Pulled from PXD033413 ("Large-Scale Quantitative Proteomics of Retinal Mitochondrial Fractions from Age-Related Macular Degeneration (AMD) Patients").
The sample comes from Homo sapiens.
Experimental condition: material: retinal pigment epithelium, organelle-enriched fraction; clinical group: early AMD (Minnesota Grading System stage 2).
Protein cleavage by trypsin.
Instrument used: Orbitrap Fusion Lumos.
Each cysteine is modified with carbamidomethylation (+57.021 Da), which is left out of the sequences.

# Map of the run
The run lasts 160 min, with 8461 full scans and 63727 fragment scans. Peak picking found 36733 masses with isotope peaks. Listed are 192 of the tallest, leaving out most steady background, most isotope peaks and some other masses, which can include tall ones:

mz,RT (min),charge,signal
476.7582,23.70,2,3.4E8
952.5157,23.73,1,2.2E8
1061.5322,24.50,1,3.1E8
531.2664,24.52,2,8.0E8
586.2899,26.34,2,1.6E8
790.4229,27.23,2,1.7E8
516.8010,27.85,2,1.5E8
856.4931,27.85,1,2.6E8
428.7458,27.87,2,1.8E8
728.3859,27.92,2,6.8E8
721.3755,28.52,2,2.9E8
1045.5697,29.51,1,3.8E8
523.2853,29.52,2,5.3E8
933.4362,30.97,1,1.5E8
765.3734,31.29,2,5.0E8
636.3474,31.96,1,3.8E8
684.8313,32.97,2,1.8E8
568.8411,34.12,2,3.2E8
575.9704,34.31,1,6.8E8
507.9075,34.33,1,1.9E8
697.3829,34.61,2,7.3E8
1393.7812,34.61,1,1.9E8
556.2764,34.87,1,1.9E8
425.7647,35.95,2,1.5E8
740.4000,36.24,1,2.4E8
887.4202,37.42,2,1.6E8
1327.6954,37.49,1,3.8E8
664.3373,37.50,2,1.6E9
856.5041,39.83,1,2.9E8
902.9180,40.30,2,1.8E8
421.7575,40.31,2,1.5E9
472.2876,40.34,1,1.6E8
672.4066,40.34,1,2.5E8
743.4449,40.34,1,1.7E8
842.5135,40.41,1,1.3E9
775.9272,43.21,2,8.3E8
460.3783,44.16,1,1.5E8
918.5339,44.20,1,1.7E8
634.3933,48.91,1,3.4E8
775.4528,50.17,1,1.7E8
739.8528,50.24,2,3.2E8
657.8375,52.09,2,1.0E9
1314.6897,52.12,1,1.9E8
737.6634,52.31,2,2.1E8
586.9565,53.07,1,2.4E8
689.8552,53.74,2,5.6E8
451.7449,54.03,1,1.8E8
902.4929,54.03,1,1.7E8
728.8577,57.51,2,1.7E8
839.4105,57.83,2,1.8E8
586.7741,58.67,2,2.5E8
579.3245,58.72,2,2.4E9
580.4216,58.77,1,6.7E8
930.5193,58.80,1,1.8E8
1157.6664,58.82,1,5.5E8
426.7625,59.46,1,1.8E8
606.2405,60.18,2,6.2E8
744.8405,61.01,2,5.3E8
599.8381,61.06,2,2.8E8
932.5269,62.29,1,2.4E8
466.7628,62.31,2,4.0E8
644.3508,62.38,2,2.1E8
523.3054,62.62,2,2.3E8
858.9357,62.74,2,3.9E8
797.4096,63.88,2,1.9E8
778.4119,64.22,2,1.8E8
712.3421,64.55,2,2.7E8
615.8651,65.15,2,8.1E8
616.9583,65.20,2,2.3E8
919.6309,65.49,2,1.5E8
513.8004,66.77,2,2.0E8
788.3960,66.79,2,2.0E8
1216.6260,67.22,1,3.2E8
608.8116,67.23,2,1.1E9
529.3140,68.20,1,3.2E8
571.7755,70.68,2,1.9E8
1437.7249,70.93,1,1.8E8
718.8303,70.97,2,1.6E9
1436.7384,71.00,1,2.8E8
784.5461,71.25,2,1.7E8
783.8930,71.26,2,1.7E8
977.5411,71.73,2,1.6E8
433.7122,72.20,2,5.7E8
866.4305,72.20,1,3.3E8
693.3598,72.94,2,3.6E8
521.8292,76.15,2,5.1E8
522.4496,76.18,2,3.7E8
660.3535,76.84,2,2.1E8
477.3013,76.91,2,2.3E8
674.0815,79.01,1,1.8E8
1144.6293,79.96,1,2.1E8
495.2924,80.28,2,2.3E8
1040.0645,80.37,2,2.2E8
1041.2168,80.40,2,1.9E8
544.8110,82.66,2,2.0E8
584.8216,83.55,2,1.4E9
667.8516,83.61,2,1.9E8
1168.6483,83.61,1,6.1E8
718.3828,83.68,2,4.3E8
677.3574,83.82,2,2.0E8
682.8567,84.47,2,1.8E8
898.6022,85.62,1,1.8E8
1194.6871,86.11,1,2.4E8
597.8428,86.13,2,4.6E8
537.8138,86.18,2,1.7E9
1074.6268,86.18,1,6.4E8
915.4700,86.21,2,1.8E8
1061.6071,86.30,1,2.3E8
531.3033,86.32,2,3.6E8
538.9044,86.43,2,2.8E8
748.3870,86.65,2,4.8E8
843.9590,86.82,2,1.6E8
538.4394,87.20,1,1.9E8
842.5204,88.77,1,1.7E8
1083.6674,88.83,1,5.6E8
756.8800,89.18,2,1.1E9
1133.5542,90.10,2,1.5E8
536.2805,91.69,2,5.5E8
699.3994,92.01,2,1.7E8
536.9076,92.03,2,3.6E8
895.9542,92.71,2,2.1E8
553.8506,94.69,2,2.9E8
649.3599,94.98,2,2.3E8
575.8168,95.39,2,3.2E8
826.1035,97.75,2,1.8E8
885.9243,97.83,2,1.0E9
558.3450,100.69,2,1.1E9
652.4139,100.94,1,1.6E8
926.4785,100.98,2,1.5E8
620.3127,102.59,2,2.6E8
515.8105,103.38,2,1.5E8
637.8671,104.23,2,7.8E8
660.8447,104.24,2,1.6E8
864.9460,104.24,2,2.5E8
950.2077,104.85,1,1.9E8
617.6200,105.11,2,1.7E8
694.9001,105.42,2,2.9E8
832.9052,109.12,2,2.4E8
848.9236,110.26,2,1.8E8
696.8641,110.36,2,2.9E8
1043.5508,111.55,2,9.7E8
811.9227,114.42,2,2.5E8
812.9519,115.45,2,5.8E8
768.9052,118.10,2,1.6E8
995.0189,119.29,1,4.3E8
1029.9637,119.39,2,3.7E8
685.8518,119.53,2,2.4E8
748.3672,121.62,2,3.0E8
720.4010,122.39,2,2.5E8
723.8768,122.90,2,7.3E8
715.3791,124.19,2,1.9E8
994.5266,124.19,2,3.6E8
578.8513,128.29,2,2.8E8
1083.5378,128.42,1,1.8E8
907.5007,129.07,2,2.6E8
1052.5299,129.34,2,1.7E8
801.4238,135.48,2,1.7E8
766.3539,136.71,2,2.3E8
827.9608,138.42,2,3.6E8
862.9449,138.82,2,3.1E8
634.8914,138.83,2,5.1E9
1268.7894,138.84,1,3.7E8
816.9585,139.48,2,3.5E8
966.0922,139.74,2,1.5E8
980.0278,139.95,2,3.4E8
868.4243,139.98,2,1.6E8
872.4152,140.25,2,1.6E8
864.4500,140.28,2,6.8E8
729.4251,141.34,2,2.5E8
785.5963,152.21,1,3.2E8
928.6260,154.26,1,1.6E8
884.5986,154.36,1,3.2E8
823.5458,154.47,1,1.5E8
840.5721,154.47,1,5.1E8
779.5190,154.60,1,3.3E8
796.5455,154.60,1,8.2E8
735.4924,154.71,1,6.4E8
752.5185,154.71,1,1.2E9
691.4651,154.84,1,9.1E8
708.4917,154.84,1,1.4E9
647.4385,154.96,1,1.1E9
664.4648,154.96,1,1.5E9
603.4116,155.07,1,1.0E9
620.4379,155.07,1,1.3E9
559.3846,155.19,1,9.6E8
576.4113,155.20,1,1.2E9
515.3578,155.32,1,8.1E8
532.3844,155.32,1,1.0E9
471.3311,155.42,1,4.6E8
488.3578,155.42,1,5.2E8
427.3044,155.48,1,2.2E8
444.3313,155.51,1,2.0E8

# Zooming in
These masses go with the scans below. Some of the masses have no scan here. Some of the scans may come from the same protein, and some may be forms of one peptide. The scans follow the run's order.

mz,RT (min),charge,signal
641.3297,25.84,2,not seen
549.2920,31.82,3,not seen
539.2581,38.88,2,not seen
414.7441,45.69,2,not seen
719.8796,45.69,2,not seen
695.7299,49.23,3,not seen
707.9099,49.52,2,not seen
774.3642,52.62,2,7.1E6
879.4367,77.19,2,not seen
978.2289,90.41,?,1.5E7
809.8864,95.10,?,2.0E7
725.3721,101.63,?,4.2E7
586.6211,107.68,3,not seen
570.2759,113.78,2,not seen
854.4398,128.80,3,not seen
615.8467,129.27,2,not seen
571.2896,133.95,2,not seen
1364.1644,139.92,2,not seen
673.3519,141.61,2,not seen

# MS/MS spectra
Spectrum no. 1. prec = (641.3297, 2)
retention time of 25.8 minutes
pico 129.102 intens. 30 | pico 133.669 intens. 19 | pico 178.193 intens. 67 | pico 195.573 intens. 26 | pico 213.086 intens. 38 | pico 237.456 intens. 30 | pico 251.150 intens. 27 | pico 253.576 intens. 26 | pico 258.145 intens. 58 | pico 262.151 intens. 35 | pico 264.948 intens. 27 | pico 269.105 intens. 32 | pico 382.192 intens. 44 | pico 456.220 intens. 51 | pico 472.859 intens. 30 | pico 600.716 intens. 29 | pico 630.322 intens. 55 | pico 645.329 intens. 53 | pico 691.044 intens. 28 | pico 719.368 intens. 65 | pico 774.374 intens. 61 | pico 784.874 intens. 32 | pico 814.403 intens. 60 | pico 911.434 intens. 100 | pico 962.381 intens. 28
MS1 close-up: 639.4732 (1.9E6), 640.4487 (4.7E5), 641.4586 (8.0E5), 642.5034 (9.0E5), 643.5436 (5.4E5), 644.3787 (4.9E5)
Possible sequences:
* SAVLHEGEGNIR [90%]
Peak assignments: 258.145 = b3+; 456.220 = y8++; 645.329 = y6+; 774.374 = y7+; 911.434 = y8+

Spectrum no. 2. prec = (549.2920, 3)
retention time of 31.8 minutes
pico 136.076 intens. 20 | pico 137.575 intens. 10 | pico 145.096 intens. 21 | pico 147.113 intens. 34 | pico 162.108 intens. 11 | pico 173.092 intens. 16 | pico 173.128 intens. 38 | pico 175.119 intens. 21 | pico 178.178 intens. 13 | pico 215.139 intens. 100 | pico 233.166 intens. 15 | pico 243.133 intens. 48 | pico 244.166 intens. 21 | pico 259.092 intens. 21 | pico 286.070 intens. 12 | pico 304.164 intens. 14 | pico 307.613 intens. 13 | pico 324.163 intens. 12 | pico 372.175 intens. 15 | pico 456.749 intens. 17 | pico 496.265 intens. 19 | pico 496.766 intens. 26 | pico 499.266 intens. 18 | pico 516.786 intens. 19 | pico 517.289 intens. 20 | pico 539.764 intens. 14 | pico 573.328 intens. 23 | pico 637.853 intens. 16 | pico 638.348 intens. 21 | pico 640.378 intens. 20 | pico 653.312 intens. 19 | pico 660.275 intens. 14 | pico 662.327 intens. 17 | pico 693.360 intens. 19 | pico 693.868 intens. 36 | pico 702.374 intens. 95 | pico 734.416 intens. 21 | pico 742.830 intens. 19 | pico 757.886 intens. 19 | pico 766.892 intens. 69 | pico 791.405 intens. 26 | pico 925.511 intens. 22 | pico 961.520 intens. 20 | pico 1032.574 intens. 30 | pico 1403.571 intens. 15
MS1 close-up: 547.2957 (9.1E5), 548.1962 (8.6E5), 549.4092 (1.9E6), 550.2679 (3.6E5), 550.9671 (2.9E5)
Possible sequences:
* LEEELANLKDESKK [99%]
Peak assignments: 147.113 = y1+; 215.139 = a2+; 243.133 = b2+; 259.092 = int. EE; 372.175 = b3+; 516.786 = y9++; 517.289 = y9++ isotope; 573.328 = y10++; 637.853 = y11++; 693.360 = y12-H2O++; 702.374 = y12++; 757.886 = y13-H2O++; 766.892 = y13++; 961.520 = y8+; 1032.574 = y9+

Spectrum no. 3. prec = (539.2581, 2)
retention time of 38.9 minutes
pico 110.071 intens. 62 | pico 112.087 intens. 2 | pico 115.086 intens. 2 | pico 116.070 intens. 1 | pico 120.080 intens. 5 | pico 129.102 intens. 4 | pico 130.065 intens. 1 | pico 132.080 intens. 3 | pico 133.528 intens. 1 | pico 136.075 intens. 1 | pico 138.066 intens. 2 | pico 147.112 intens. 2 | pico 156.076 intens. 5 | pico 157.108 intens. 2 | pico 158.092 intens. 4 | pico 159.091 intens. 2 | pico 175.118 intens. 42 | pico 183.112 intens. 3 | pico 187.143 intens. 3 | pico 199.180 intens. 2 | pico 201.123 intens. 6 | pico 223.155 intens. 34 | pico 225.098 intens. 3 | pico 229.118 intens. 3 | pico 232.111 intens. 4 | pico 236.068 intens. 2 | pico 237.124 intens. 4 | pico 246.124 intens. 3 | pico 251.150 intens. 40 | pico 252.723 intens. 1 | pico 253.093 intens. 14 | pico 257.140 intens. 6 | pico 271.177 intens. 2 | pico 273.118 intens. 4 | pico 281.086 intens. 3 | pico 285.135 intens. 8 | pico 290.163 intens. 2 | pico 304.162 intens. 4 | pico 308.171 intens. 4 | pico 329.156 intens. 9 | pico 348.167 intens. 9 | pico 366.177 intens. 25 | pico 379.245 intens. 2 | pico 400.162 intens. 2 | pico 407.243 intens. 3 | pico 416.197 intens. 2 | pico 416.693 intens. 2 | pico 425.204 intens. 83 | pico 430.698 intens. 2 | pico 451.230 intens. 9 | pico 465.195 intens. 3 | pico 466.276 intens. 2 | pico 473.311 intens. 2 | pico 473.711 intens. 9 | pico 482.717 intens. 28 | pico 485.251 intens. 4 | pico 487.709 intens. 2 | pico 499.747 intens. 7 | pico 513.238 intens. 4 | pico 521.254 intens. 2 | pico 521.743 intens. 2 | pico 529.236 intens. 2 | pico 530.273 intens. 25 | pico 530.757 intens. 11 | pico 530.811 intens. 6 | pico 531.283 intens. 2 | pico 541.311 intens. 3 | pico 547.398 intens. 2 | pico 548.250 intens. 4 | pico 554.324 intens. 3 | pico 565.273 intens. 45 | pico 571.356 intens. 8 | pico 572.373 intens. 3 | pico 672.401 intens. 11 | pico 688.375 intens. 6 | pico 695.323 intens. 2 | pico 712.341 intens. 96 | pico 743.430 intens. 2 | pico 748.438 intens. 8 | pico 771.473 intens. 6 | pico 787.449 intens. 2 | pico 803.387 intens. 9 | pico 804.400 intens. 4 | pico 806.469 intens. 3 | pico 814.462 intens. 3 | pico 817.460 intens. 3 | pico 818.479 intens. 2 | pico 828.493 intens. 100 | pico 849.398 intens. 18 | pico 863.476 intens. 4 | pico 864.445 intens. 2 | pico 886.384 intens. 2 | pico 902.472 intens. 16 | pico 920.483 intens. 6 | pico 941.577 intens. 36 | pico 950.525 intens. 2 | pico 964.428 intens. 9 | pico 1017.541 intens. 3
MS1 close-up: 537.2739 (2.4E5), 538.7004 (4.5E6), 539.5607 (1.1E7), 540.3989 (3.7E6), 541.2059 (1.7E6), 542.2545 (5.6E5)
Possible sequences:
* LDHFNFER [99%]
Peak assignments: 110.071 = imm H; 112.087 = imm R-NH3; 120.080 = imm F; 157.108 = y1-H2O+; 158.092 = y1-NH3+; 175.118 = y1+; 201.123 = a2+; 225.098 = int. DH-CO; 229.118 = b2+; 253.093 = int. DH; 257.140 = int. HF-CO; 285.135 = int. HF; 304.162 = y2+; 348.167 = b3-H2O+; 366.177 = b3+; 400.162 = int. DHF; 416.197 = y6-H2O++; 416.693 = y6-NH3++; 425.204 = y6++; 451.230 = y3+; 473.711 = y7-H2O++; 482.717 = y7++; 548.250 = y4-NH3+; 565.273 = y4+; 712.341 = y5+; 849.398 = y6+; 964.428 = y7+
Apparently also in the isolation window: GASGSFVVVQK [z=2] - 147.112 = y1+; 273.118 = b4+; 473.311 = y4+; 572.373 = y5+; 950.525 = y9+

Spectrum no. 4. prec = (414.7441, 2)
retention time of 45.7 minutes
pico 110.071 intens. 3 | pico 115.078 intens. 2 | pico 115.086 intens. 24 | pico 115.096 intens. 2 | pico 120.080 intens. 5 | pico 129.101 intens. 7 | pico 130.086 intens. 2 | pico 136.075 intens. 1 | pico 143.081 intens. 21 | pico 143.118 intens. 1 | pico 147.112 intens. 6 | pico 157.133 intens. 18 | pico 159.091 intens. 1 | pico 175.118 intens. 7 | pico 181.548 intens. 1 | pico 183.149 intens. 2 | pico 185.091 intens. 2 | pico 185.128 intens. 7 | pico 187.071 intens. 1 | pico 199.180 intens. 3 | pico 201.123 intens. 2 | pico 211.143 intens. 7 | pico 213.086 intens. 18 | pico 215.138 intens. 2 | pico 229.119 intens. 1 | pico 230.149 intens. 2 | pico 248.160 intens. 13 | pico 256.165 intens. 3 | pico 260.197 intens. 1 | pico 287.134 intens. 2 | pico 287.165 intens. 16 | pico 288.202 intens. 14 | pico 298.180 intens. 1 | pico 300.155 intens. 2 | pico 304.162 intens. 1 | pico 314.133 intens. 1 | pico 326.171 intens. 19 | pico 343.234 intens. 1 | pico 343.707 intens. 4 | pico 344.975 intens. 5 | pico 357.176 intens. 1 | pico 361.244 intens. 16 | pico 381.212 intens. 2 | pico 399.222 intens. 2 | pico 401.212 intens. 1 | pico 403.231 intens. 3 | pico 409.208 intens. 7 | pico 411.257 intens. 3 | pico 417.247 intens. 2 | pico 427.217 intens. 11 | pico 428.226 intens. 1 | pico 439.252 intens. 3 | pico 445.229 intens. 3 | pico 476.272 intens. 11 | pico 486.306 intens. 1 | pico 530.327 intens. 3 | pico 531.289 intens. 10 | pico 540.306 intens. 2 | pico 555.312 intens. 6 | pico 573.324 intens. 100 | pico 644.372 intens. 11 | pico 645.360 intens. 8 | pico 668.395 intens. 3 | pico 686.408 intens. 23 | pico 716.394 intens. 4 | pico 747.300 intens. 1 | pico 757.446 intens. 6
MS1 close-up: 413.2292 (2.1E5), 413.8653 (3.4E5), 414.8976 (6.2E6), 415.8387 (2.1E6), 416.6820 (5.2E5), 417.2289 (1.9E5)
Possible sequences:
* AALPDLTK [99%]
Peak assignments: 115.086 = a2+; 129.101 = y1-H2O+; 130.086 = y1-NH3+; 143.081 = b2+; 147.112 = y1+; 157.133 = int. AL-CO; 183.149 = int. LP-CO; 185.091 = int. PD-CO; 185.128 = int. AL; 201.123 = int. DL-CO; 211.143 = int. LP; 213.086 = int. PD; 215.138 = int. LT; 229.119 = int. DL; 230.149 = y2-H2O+; 248.160 = y2+; 256.165 = b3+; 287.165 = y5++; 326.171 = int. LPD; 343.234 = y3-H2O+; 343.707 = y6++; 361.244 = y3+; 427.217 = int. PDLT; 439.252 = int. LPDL; 476.272 = y4+; 555.312 = y5-H2O+; 573.324 = y5+; 668.395 = y6-H2O+; 686.408 = y6+; 757.446 = y7+

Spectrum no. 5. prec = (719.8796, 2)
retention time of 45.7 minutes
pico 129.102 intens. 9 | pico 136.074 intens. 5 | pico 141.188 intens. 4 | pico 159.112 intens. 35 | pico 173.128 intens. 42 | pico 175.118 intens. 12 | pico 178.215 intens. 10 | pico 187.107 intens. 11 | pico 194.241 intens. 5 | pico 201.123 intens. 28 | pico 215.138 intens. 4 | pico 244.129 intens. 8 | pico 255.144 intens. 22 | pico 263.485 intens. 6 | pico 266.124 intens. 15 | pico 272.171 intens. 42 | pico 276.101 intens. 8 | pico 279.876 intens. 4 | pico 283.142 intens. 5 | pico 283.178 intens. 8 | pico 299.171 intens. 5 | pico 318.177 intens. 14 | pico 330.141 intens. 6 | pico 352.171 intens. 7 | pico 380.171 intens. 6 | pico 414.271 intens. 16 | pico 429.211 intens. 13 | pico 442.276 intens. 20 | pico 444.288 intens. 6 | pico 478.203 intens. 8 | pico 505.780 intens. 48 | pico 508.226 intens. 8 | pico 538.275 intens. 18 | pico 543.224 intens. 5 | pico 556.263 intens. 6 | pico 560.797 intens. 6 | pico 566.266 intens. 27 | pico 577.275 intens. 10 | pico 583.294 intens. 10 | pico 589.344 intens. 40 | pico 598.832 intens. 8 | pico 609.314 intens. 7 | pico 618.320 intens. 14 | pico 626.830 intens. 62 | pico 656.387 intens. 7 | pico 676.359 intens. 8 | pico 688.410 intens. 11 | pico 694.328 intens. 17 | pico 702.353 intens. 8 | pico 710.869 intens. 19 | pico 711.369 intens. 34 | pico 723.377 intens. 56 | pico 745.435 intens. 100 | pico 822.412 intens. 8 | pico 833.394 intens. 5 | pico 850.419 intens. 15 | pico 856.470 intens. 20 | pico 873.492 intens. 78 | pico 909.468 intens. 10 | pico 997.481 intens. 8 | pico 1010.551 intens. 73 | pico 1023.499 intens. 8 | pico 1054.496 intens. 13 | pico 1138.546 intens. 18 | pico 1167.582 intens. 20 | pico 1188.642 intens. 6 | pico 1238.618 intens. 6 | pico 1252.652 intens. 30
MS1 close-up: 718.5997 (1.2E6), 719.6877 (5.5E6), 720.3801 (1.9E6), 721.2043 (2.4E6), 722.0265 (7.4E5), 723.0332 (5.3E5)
Possible sequences:
* SVGGQHQGVFGLPR [99%]
Peak assignments: 159.112 = a2+; 175.118 = y1+; 187.107 = b2+; 244.129 = b3+; 255.144 = y2-NH3+; 266.124 = int. QH; 272.171 = y2+; 283.142 = b4-H2O+; 429.211 = b5+; 442.276 = y4+; 505.780 = y9++; 538.275 = a6+; 566.266 = b6+; 589.344 = y5+; 618.320 = y12-NH3++; 626.830 = y12++; 676.359 = y13++; 688.410 = y6+; 694.328 = b7+; 710.869 = precursor-H2O++; 711.369 = precursor-NH3++; 745.435 = y7+; 833.394 = b9-NH3+; 850.419 = b9+; 856.470 = y8-NH3+; 873.492 = y8+; 997.481 = b10+; 1010.551 = y9+; 1054.496 = b11+; 1167.582 = b12+; 1252.652 = y12+

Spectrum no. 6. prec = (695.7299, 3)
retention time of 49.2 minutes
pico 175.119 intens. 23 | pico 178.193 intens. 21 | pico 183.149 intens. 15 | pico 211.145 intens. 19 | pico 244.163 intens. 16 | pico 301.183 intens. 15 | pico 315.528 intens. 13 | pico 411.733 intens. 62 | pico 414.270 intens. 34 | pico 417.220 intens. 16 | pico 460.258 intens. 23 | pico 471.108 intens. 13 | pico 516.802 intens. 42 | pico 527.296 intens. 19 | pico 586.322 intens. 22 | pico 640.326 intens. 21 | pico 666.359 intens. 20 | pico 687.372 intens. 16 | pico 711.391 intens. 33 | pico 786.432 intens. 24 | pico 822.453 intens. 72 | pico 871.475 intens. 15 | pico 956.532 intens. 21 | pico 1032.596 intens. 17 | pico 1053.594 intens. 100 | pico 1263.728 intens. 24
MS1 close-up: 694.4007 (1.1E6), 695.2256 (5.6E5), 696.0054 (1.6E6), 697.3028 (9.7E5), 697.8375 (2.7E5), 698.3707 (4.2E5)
Possible sequences:
* REIGTHKPLPGITVGDIGPK [90%]
Peak assignments: 183.149 = int. PL-CO; 211.145 = int. PL; 244.163 = y2+; 301.183 = y3+; 411.733 = b7++; 414.270 = y4+; 460.258 = b8++; 516.802 = b9++; 527.296 = y11++; 586.322 = y6+; 786.432 = y8+; 822.453 = b7+; 956.532 = y10+; 1032.596 = b9+; 1053.594 = y11+; 1263.728 = y13+

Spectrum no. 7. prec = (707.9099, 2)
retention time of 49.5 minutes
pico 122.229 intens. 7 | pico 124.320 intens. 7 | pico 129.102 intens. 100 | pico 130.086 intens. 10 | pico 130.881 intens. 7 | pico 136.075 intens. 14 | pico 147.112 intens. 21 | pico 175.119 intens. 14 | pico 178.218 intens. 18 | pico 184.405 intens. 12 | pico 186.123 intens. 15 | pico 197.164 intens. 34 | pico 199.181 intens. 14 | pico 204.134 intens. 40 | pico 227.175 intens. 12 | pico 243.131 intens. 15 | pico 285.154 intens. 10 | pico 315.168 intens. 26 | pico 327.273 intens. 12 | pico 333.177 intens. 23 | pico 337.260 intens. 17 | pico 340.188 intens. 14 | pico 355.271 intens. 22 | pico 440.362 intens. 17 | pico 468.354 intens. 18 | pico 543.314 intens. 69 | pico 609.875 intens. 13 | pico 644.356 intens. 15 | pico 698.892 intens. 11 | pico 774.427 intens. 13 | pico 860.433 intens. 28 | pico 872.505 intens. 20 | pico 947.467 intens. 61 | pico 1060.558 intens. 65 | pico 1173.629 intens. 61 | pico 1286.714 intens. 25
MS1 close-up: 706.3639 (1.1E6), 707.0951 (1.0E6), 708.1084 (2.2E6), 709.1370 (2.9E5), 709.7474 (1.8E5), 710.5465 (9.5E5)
Possible sequences:
* KLLLSSETPIEGK [99%]
Peak assignments: 129.102 = y1-H2O+; 130.086 = y1-NH3+; 147.112 = y1+; 186.123 = y2-H2O+; 199.181 = int. LL-CO; 204.134 = y2+; 227.175 = int. LL; 243.131 = int. IE; 315.168 = y3-H2O+; 327.273 = a3+; 333.177 = y3+; 337.260 = b3-H2O+; 340.188 = int. PIE; 355.271 = b3+; 440.362 = a4+; 468.354 = b4+; 543.314 = y5+; 644.356 = y6+; 860.433 = y8+; 872.505 = b8+; 947.467 = y9+; 1060.558 = y10+; 1173.629 = y11+; 1286.714 = y12+

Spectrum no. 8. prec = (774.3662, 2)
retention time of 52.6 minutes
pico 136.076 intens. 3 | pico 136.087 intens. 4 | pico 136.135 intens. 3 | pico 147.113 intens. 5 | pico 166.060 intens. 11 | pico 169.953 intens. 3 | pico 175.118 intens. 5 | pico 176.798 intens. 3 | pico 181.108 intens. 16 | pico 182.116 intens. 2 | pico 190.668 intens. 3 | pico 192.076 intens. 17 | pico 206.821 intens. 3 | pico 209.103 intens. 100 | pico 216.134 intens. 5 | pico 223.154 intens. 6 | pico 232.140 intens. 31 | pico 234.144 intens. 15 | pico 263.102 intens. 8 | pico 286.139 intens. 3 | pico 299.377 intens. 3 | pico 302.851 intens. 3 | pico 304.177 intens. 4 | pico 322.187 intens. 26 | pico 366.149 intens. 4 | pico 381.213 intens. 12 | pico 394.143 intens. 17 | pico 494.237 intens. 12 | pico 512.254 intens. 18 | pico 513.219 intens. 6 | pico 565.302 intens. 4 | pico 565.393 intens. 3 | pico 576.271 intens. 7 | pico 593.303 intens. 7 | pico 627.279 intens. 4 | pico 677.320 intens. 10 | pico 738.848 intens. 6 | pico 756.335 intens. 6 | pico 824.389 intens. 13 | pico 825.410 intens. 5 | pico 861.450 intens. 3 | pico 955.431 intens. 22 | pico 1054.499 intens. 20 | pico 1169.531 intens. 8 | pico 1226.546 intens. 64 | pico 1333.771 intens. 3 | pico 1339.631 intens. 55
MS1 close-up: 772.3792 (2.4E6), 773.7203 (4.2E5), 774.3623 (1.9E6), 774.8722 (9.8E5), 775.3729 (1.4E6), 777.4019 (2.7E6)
Possible sequences:
* AHIGDVMFTGTADGR [99%]
Peak assignments: 175.118 = y1+; 181.108 = a2+; 209.103 = b2+; 232.140 = y2+; 286.139 = int. IGD; 304.177 = b3-H2O+; 322.187 = b3+; 494.237 = b5+; 576.271 = y6+; 593.303 = b6+; 677.320 = y7+; 738.848 = y14++; 824.389 = y8+; 955.431 = y9+; 1054.499 = y10+; 1169.531 = y11+; 1226.546 = y12+; 1339.631 = y13+

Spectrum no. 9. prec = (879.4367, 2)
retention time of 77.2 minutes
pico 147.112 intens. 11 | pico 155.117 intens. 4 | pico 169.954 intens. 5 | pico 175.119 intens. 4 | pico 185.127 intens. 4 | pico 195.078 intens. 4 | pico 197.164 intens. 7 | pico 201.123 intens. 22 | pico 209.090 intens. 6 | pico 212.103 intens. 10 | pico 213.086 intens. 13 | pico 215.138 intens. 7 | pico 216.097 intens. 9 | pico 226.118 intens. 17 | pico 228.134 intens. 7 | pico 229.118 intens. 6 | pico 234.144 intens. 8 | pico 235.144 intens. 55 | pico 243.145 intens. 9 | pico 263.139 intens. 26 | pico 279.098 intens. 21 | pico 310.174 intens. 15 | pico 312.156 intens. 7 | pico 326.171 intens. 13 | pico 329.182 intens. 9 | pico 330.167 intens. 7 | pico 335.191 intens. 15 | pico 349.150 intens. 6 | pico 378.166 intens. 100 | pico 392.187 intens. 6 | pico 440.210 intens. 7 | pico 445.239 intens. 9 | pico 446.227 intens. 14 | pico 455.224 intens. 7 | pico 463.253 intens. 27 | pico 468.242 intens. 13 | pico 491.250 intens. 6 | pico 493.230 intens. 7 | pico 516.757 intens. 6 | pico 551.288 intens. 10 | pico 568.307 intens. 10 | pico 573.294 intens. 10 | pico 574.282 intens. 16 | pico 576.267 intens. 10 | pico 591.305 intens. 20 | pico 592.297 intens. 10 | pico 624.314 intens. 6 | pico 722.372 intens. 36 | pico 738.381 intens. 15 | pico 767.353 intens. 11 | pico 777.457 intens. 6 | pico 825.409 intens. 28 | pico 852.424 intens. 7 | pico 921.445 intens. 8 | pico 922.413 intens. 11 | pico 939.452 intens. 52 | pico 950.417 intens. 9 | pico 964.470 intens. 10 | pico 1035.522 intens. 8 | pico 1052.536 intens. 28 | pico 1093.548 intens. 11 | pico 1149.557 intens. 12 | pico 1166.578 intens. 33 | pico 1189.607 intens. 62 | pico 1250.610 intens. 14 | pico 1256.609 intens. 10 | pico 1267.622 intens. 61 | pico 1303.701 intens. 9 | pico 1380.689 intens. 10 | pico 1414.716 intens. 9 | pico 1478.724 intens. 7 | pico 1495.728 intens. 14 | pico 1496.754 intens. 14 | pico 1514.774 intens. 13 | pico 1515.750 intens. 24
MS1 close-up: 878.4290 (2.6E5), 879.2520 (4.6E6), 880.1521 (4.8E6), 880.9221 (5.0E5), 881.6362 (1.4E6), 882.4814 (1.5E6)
Possible sequences:
* VYDITNLNSFQQTSK [99%]
Peak assignments: 147.112 = y1+; 201.123 = int. DI-CO; 215.138 = int. IT; 216.097 = int. TN; 228.134 = int. NL; 229.118 = int. DI; 234.144 = y2+; 235.144 = a2+; 263.139 = b2+; 279.098 = int. YD; 312.156 = int. DIT-H2O; 329.182 = int. ITN; 330.167 = int. DIT; 335.191 = y3+; 349.150 = int. NSF; 378.166 = b3+; 445.239 = y4-H2O+; 446.227 = y4-NH3+; 463.253 = y4+; 491.250 = b4+; 493.230 = int. YDIT; 573.294 = y5-H2O+; 574.282 = b5-H2O+; 591.305 = y5+; 592.297 = b5+; 738.381 = y6+; 825.409 = y7+; 921.445 = y8-H2O+; 939.452 = y8+; 1052.536 = y9+; 1149.557 = b10-H2O+; 1166.578 = y10+; 1250.610 = y11-NH3+; 1267.622 = y11+; 1495.728 = y13+

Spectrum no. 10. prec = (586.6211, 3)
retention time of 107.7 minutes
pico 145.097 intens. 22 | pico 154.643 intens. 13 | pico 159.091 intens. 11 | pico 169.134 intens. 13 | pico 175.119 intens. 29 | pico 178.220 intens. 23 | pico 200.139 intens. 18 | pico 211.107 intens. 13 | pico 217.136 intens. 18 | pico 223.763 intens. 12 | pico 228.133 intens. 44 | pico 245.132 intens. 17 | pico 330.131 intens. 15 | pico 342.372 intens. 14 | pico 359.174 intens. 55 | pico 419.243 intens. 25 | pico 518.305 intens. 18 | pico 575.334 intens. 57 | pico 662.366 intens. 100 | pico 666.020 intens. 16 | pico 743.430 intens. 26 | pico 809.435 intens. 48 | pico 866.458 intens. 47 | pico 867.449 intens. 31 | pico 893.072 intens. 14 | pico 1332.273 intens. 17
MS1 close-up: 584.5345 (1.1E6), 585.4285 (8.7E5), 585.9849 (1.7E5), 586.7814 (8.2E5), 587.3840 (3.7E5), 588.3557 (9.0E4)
Possible sequences:
* TAEEALNYGFSGVMLR [90%]
Peak assignments: 145.097 = a2+; 175.119 = y1+; 200.139 = int. LN-CO; 217.136 = int. ML-CO; 228.133 = int. LN; 245.132 = int. ML; 330.131 = int. AEE; 419.243 = y3+; 575.334 = y5+; 662.366 = y6+; 809.435 = y7+; 866.458 = y8+

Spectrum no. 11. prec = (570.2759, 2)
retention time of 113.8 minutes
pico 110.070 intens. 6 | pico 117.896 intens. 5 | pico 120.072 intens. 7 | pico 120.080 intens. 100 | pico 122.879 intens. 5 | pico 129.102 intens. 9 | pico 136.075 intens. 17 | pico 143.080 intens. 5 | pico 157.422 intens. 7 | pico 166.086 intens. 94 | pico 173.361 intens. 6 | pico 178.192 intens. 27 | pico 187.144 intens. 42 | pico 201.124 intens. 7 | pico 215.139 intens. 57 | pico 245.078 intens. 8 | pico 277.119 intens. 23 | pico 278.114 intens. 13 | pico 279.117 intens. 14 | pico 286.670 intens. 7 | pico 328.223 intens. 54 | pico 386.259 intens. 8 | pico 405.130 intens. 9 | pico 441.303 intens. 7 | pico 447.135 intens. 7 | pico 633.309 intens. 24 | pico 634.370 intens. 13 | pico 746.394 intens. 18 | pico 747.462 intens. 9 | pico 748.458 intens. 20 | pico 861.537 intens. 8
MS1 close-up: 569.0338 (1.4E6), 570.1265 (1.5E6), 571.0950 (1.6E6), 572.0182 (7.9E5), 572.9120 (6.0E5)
Possible sequences:
* TLLLSSDDEF [90%]
Peak assignments: 120.080 = imm F; 166.086 = y1+; 187.144 = a2+; 201.124 = int. LS; 215.139 = b2+; 245.078 = int. DE; 277.119 = y2-H2O+; 328.223 = b3+; 441.303 = b4+; 447.135 = int. SDDE

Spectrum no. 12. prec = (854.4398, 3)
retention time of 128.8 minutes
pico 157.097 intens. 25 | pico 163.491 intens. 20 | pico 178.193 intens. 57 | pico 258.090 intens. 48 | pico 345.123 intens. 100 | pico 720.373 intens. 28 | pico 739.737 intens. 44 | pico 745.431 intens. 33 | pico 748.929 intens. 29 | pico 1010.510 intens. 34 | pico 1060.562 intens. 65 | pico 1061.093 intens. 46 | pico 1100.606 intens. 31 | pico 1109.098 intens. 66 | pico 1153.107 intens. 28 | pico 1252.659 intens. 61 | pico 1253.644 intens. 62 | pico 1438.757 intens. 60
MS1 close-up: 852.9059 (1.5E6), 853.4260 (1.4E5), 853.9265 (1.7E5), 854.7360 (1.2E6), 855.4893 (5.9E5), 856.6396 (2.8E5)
Possible sequences:
* CPSPPMINLISVGGQHQGVFGLPR [90%]
Peak assignments: 157.097 = int. VG; 258.090 = b2+; 345.123 = b3+; 739.737 = y21+++; 745.431 = y7+; 1060.562 = y20++; 1100.606 = y21-NH3++; 1109.098 = y21++; 1252.659 = y12+; 1438.757 = y14+

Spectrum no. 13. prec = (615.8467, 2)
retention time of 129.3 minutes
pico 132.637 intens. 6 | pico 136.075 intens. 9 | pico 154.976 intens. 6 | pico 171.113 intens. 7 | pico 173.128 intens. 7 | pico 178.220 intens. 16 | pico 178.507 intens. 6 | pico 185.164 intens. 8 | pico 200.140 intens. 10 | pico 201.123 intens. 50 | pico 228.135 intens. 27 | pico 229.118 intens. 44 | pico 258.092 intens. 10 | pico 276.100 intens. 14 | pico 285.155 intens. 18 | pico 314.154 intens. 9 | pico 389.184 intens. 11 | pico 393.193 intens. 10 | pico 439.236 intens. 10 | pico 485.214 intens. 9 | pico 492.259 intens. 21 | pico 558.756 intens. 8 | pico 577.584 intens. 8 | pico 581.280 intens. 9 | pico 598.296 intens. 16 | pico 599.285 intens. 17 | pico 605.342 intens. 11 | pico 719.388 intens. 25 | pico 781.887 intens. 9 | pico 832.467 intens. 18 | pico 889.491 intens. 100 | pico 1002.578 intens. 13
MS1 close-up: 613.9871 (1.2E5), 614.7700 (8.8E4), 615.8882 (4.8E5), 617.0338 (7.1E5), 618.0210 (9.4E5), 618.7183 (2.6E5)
Possible sequences:
* DLIGLNLVMSR [99%]
Peak assignments: 171.113 = int. IG; 200.140 = int. LN-CO; 201.123 = a2+; 228.135 = int. LN; 229.118 = b2+; 285.155 = int. GLN; 393.193 = y3+; 492.259 = y4+; 605.342 = y5+; 719.388 = y6+; 832.467 = y7+; 889.491 = y8+; 1002.578 = y9+

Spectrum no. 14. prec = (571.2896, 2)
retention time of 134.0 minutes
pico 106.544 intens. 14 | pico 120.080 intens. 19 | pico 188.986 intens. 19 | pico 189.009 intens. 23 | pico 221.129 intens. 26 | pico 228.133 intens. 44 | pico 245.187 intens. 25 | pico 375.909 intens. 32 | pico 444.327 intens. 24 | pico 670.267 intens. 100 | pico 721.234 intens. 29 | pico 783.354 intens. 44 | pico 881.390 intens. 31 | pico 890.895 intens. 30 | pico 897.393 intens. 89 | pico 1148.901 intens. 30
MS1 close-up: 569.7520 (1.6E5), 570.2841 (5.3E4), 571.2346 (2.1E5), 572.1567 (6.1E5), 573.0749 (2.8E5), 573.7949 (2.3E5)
Possible sequences:
* CPSPPMINLI [65%]
Peak assignments: 228.133 = int. IN; 245.187 = y2+; 670.267 = b6+; 783.354 = b7+; 897.393 = b8+

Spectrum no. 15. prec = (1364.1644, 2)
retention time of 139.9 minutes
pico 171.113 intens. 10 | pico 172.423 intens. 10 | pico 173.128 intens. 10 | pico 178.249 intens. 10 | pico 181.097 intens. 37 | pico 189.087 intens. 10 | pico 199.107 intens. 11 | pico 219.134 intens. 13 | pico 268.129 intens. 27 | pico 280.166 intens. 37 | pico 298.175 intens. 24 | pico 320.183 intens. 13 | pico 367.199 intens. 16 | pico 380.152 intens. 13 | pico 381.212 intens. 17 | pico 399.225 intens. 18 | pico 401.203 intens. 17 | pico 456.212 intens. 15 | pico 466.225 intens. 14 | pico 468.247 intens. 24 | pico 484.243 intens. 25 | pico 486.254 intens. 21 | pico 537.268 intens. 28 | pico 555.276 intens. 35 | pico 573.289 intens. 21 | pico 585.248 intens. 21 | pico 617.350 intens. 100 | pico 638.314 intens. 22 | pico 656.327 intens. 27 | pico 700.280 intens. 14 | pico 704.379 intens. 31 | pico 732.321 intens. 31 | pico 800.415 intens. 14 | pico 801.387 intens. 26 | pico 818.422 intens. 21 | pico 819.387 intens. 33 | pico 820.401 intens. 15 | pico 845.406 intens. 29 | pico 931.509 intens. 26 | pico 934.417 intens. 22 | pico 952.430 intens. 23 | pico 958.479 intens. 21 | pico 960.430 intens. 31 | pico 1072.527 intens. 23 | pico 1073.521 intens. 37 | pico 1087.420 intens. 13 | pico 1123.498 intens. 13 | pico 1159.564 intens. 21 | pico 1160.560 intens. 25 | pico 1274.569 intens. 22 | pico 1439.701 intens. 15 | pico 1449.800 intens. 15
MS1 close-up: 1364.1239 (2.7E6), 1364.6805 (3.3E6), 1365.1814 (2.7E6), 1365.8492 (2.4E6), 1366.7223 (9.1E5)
Possible sequences:
* GLETTATYDPETQEFILNSPTVTSI [90%]
Peak assignments: 171.113 = b2+; 219.134 = y2+; 280.166 = int. PTV-H2O; 298.175 = int. PTV; 320.183 = y3+; 399.225 = int. PTVT; 401.203 = b4+; 456.212 = int. PETQ; 484.243 = b5-H2O+; 486.254 = int. PTVTS; 555.276 = b6-H2O+; 573.289 = b6+; 585.248 = int. PETQE; 617.350 = y6+; 656.327 = b7-H2O+; 704.379 = y7+; 732.321 = int. PETQEF; 800.415 = y8-H2O+; 818.422 = y8+; 819.387 = b8-H2O+; 931.509 = y9+; 934.417 = b9-H2O+; 952.430 = b9+

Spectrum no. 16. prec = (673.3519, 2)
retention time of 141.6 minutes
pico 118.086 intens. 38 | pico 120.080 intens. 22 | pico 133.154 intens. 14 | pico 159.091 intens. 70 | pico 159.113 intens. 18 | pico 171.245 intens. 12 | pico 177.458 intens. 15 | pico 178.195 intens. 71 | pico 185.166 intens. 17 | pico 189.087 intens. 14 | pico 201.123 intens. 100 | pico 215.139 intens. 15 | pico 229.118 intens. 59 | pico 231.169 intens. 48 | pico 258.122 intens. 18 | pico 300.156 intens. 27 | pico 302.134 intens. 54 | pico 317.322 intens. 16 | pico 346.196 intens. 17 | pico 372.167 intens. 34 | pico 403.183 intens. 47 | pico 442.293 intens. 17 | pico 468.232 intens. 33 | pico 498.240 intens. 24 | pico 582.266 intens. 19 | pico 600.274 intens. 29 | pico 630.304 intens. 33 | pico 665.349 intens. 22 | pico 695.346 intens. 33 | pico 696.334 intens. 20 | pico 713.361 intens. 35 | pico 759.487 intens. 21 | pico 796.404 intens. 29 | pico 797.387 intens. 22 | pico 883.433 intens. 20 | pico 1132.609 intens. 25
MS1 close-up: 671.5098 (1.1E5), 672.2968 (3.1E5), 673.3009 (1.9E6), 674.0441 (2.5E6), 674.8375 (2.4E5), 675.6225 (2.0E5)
Possible sequences:
* EVAWNLTSVDLV [99%]
Peak assignments: 118.086 = y1+; 159.091 = imm W; 189.087 = int. TS; 201.123 = a2+; 215.139 = int. LT; 229.118 = b2+; 231.169 = y2+; 258.122 = int. AW; 300.156 = b3+; 302.134 = int. SVD; 346.196 = y3+; 372.167 = int. AWN; 403.183 = int. TSVD; 582.266 = b5-H2O+; 600.274 = b5+; 695.346 = b6-H2O+; 696.334 = b6-NH3+; 713.361 = b6+; 796.404 = b7-H2O+; 797.387 = b7-NH3+; 883.433 = b8-H2O+

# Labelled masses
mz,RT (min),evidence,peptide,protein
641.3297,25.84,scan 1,SAVLHEGEGNIR,VPS41
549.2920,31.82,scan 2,LEEELANLKDESKK,GOLGB1
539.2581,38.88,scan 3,LDHFNFER,DPP7
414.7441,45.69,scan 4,AALPDLTK,DNAJC3
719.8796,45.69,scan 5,SVGGQHQGVFGLPR,PPT1
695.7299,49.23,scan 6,REIGTHKPLPGITVGDIGPK,ACOX1
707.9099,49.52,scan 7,KLLLSSETPIEGK,APMAP
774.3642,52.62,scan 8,AHIGDVMFTGTADGR,APMAP
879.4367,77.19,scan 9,VYDITNLNSFQQTSK,RAB6B
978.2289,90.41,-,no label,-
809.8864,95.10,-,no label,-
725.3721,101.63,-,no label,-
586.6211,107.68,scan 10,TAEEALNYGFSGVMLR,NDUFS2
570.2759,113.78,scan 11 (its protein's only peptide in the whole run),TLLLSSDDEF,TMEM184B (rests on one peptide)
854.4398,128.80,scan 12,CPSPPMINLISVGGQHQGVFGLPR,PPT1
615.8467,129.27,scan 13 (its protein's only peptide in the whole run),DLIGLNLVMSR,TMEM147 (rests on one peptide)
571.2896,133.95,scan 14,CPSPPMINLI (uncertain),"PPT1, if the peptide is right"
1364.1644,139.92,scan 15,GLETTATYDPETQEFILNSPTVTSI,ACOX1
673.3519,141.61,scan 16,EVAWNLTSVDLV,ACOX1

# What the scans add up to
- Scans 5 and 12: 2 peptides of Palmitoyl-protein thioesterase 1 (PPT1, P50897). These scans cover residues 128-151 of its 306 residues. Scan 14 may belong here too.
- Scans 6, 15 and 16: 3 peptides of Peroxisomal acyl-coenzyme A oxidase 1 (ACOX1, Q15067). These scans cover residues 149-173, 210-229 and 513-524 of its 660 residues.
- Scans 7 and 8: 2 peptides of Adipocyte plasma membrane-associated protein (APMAP, Q9HDC9). These scans cover residues 106-120 and 183-195 of its 416 residues.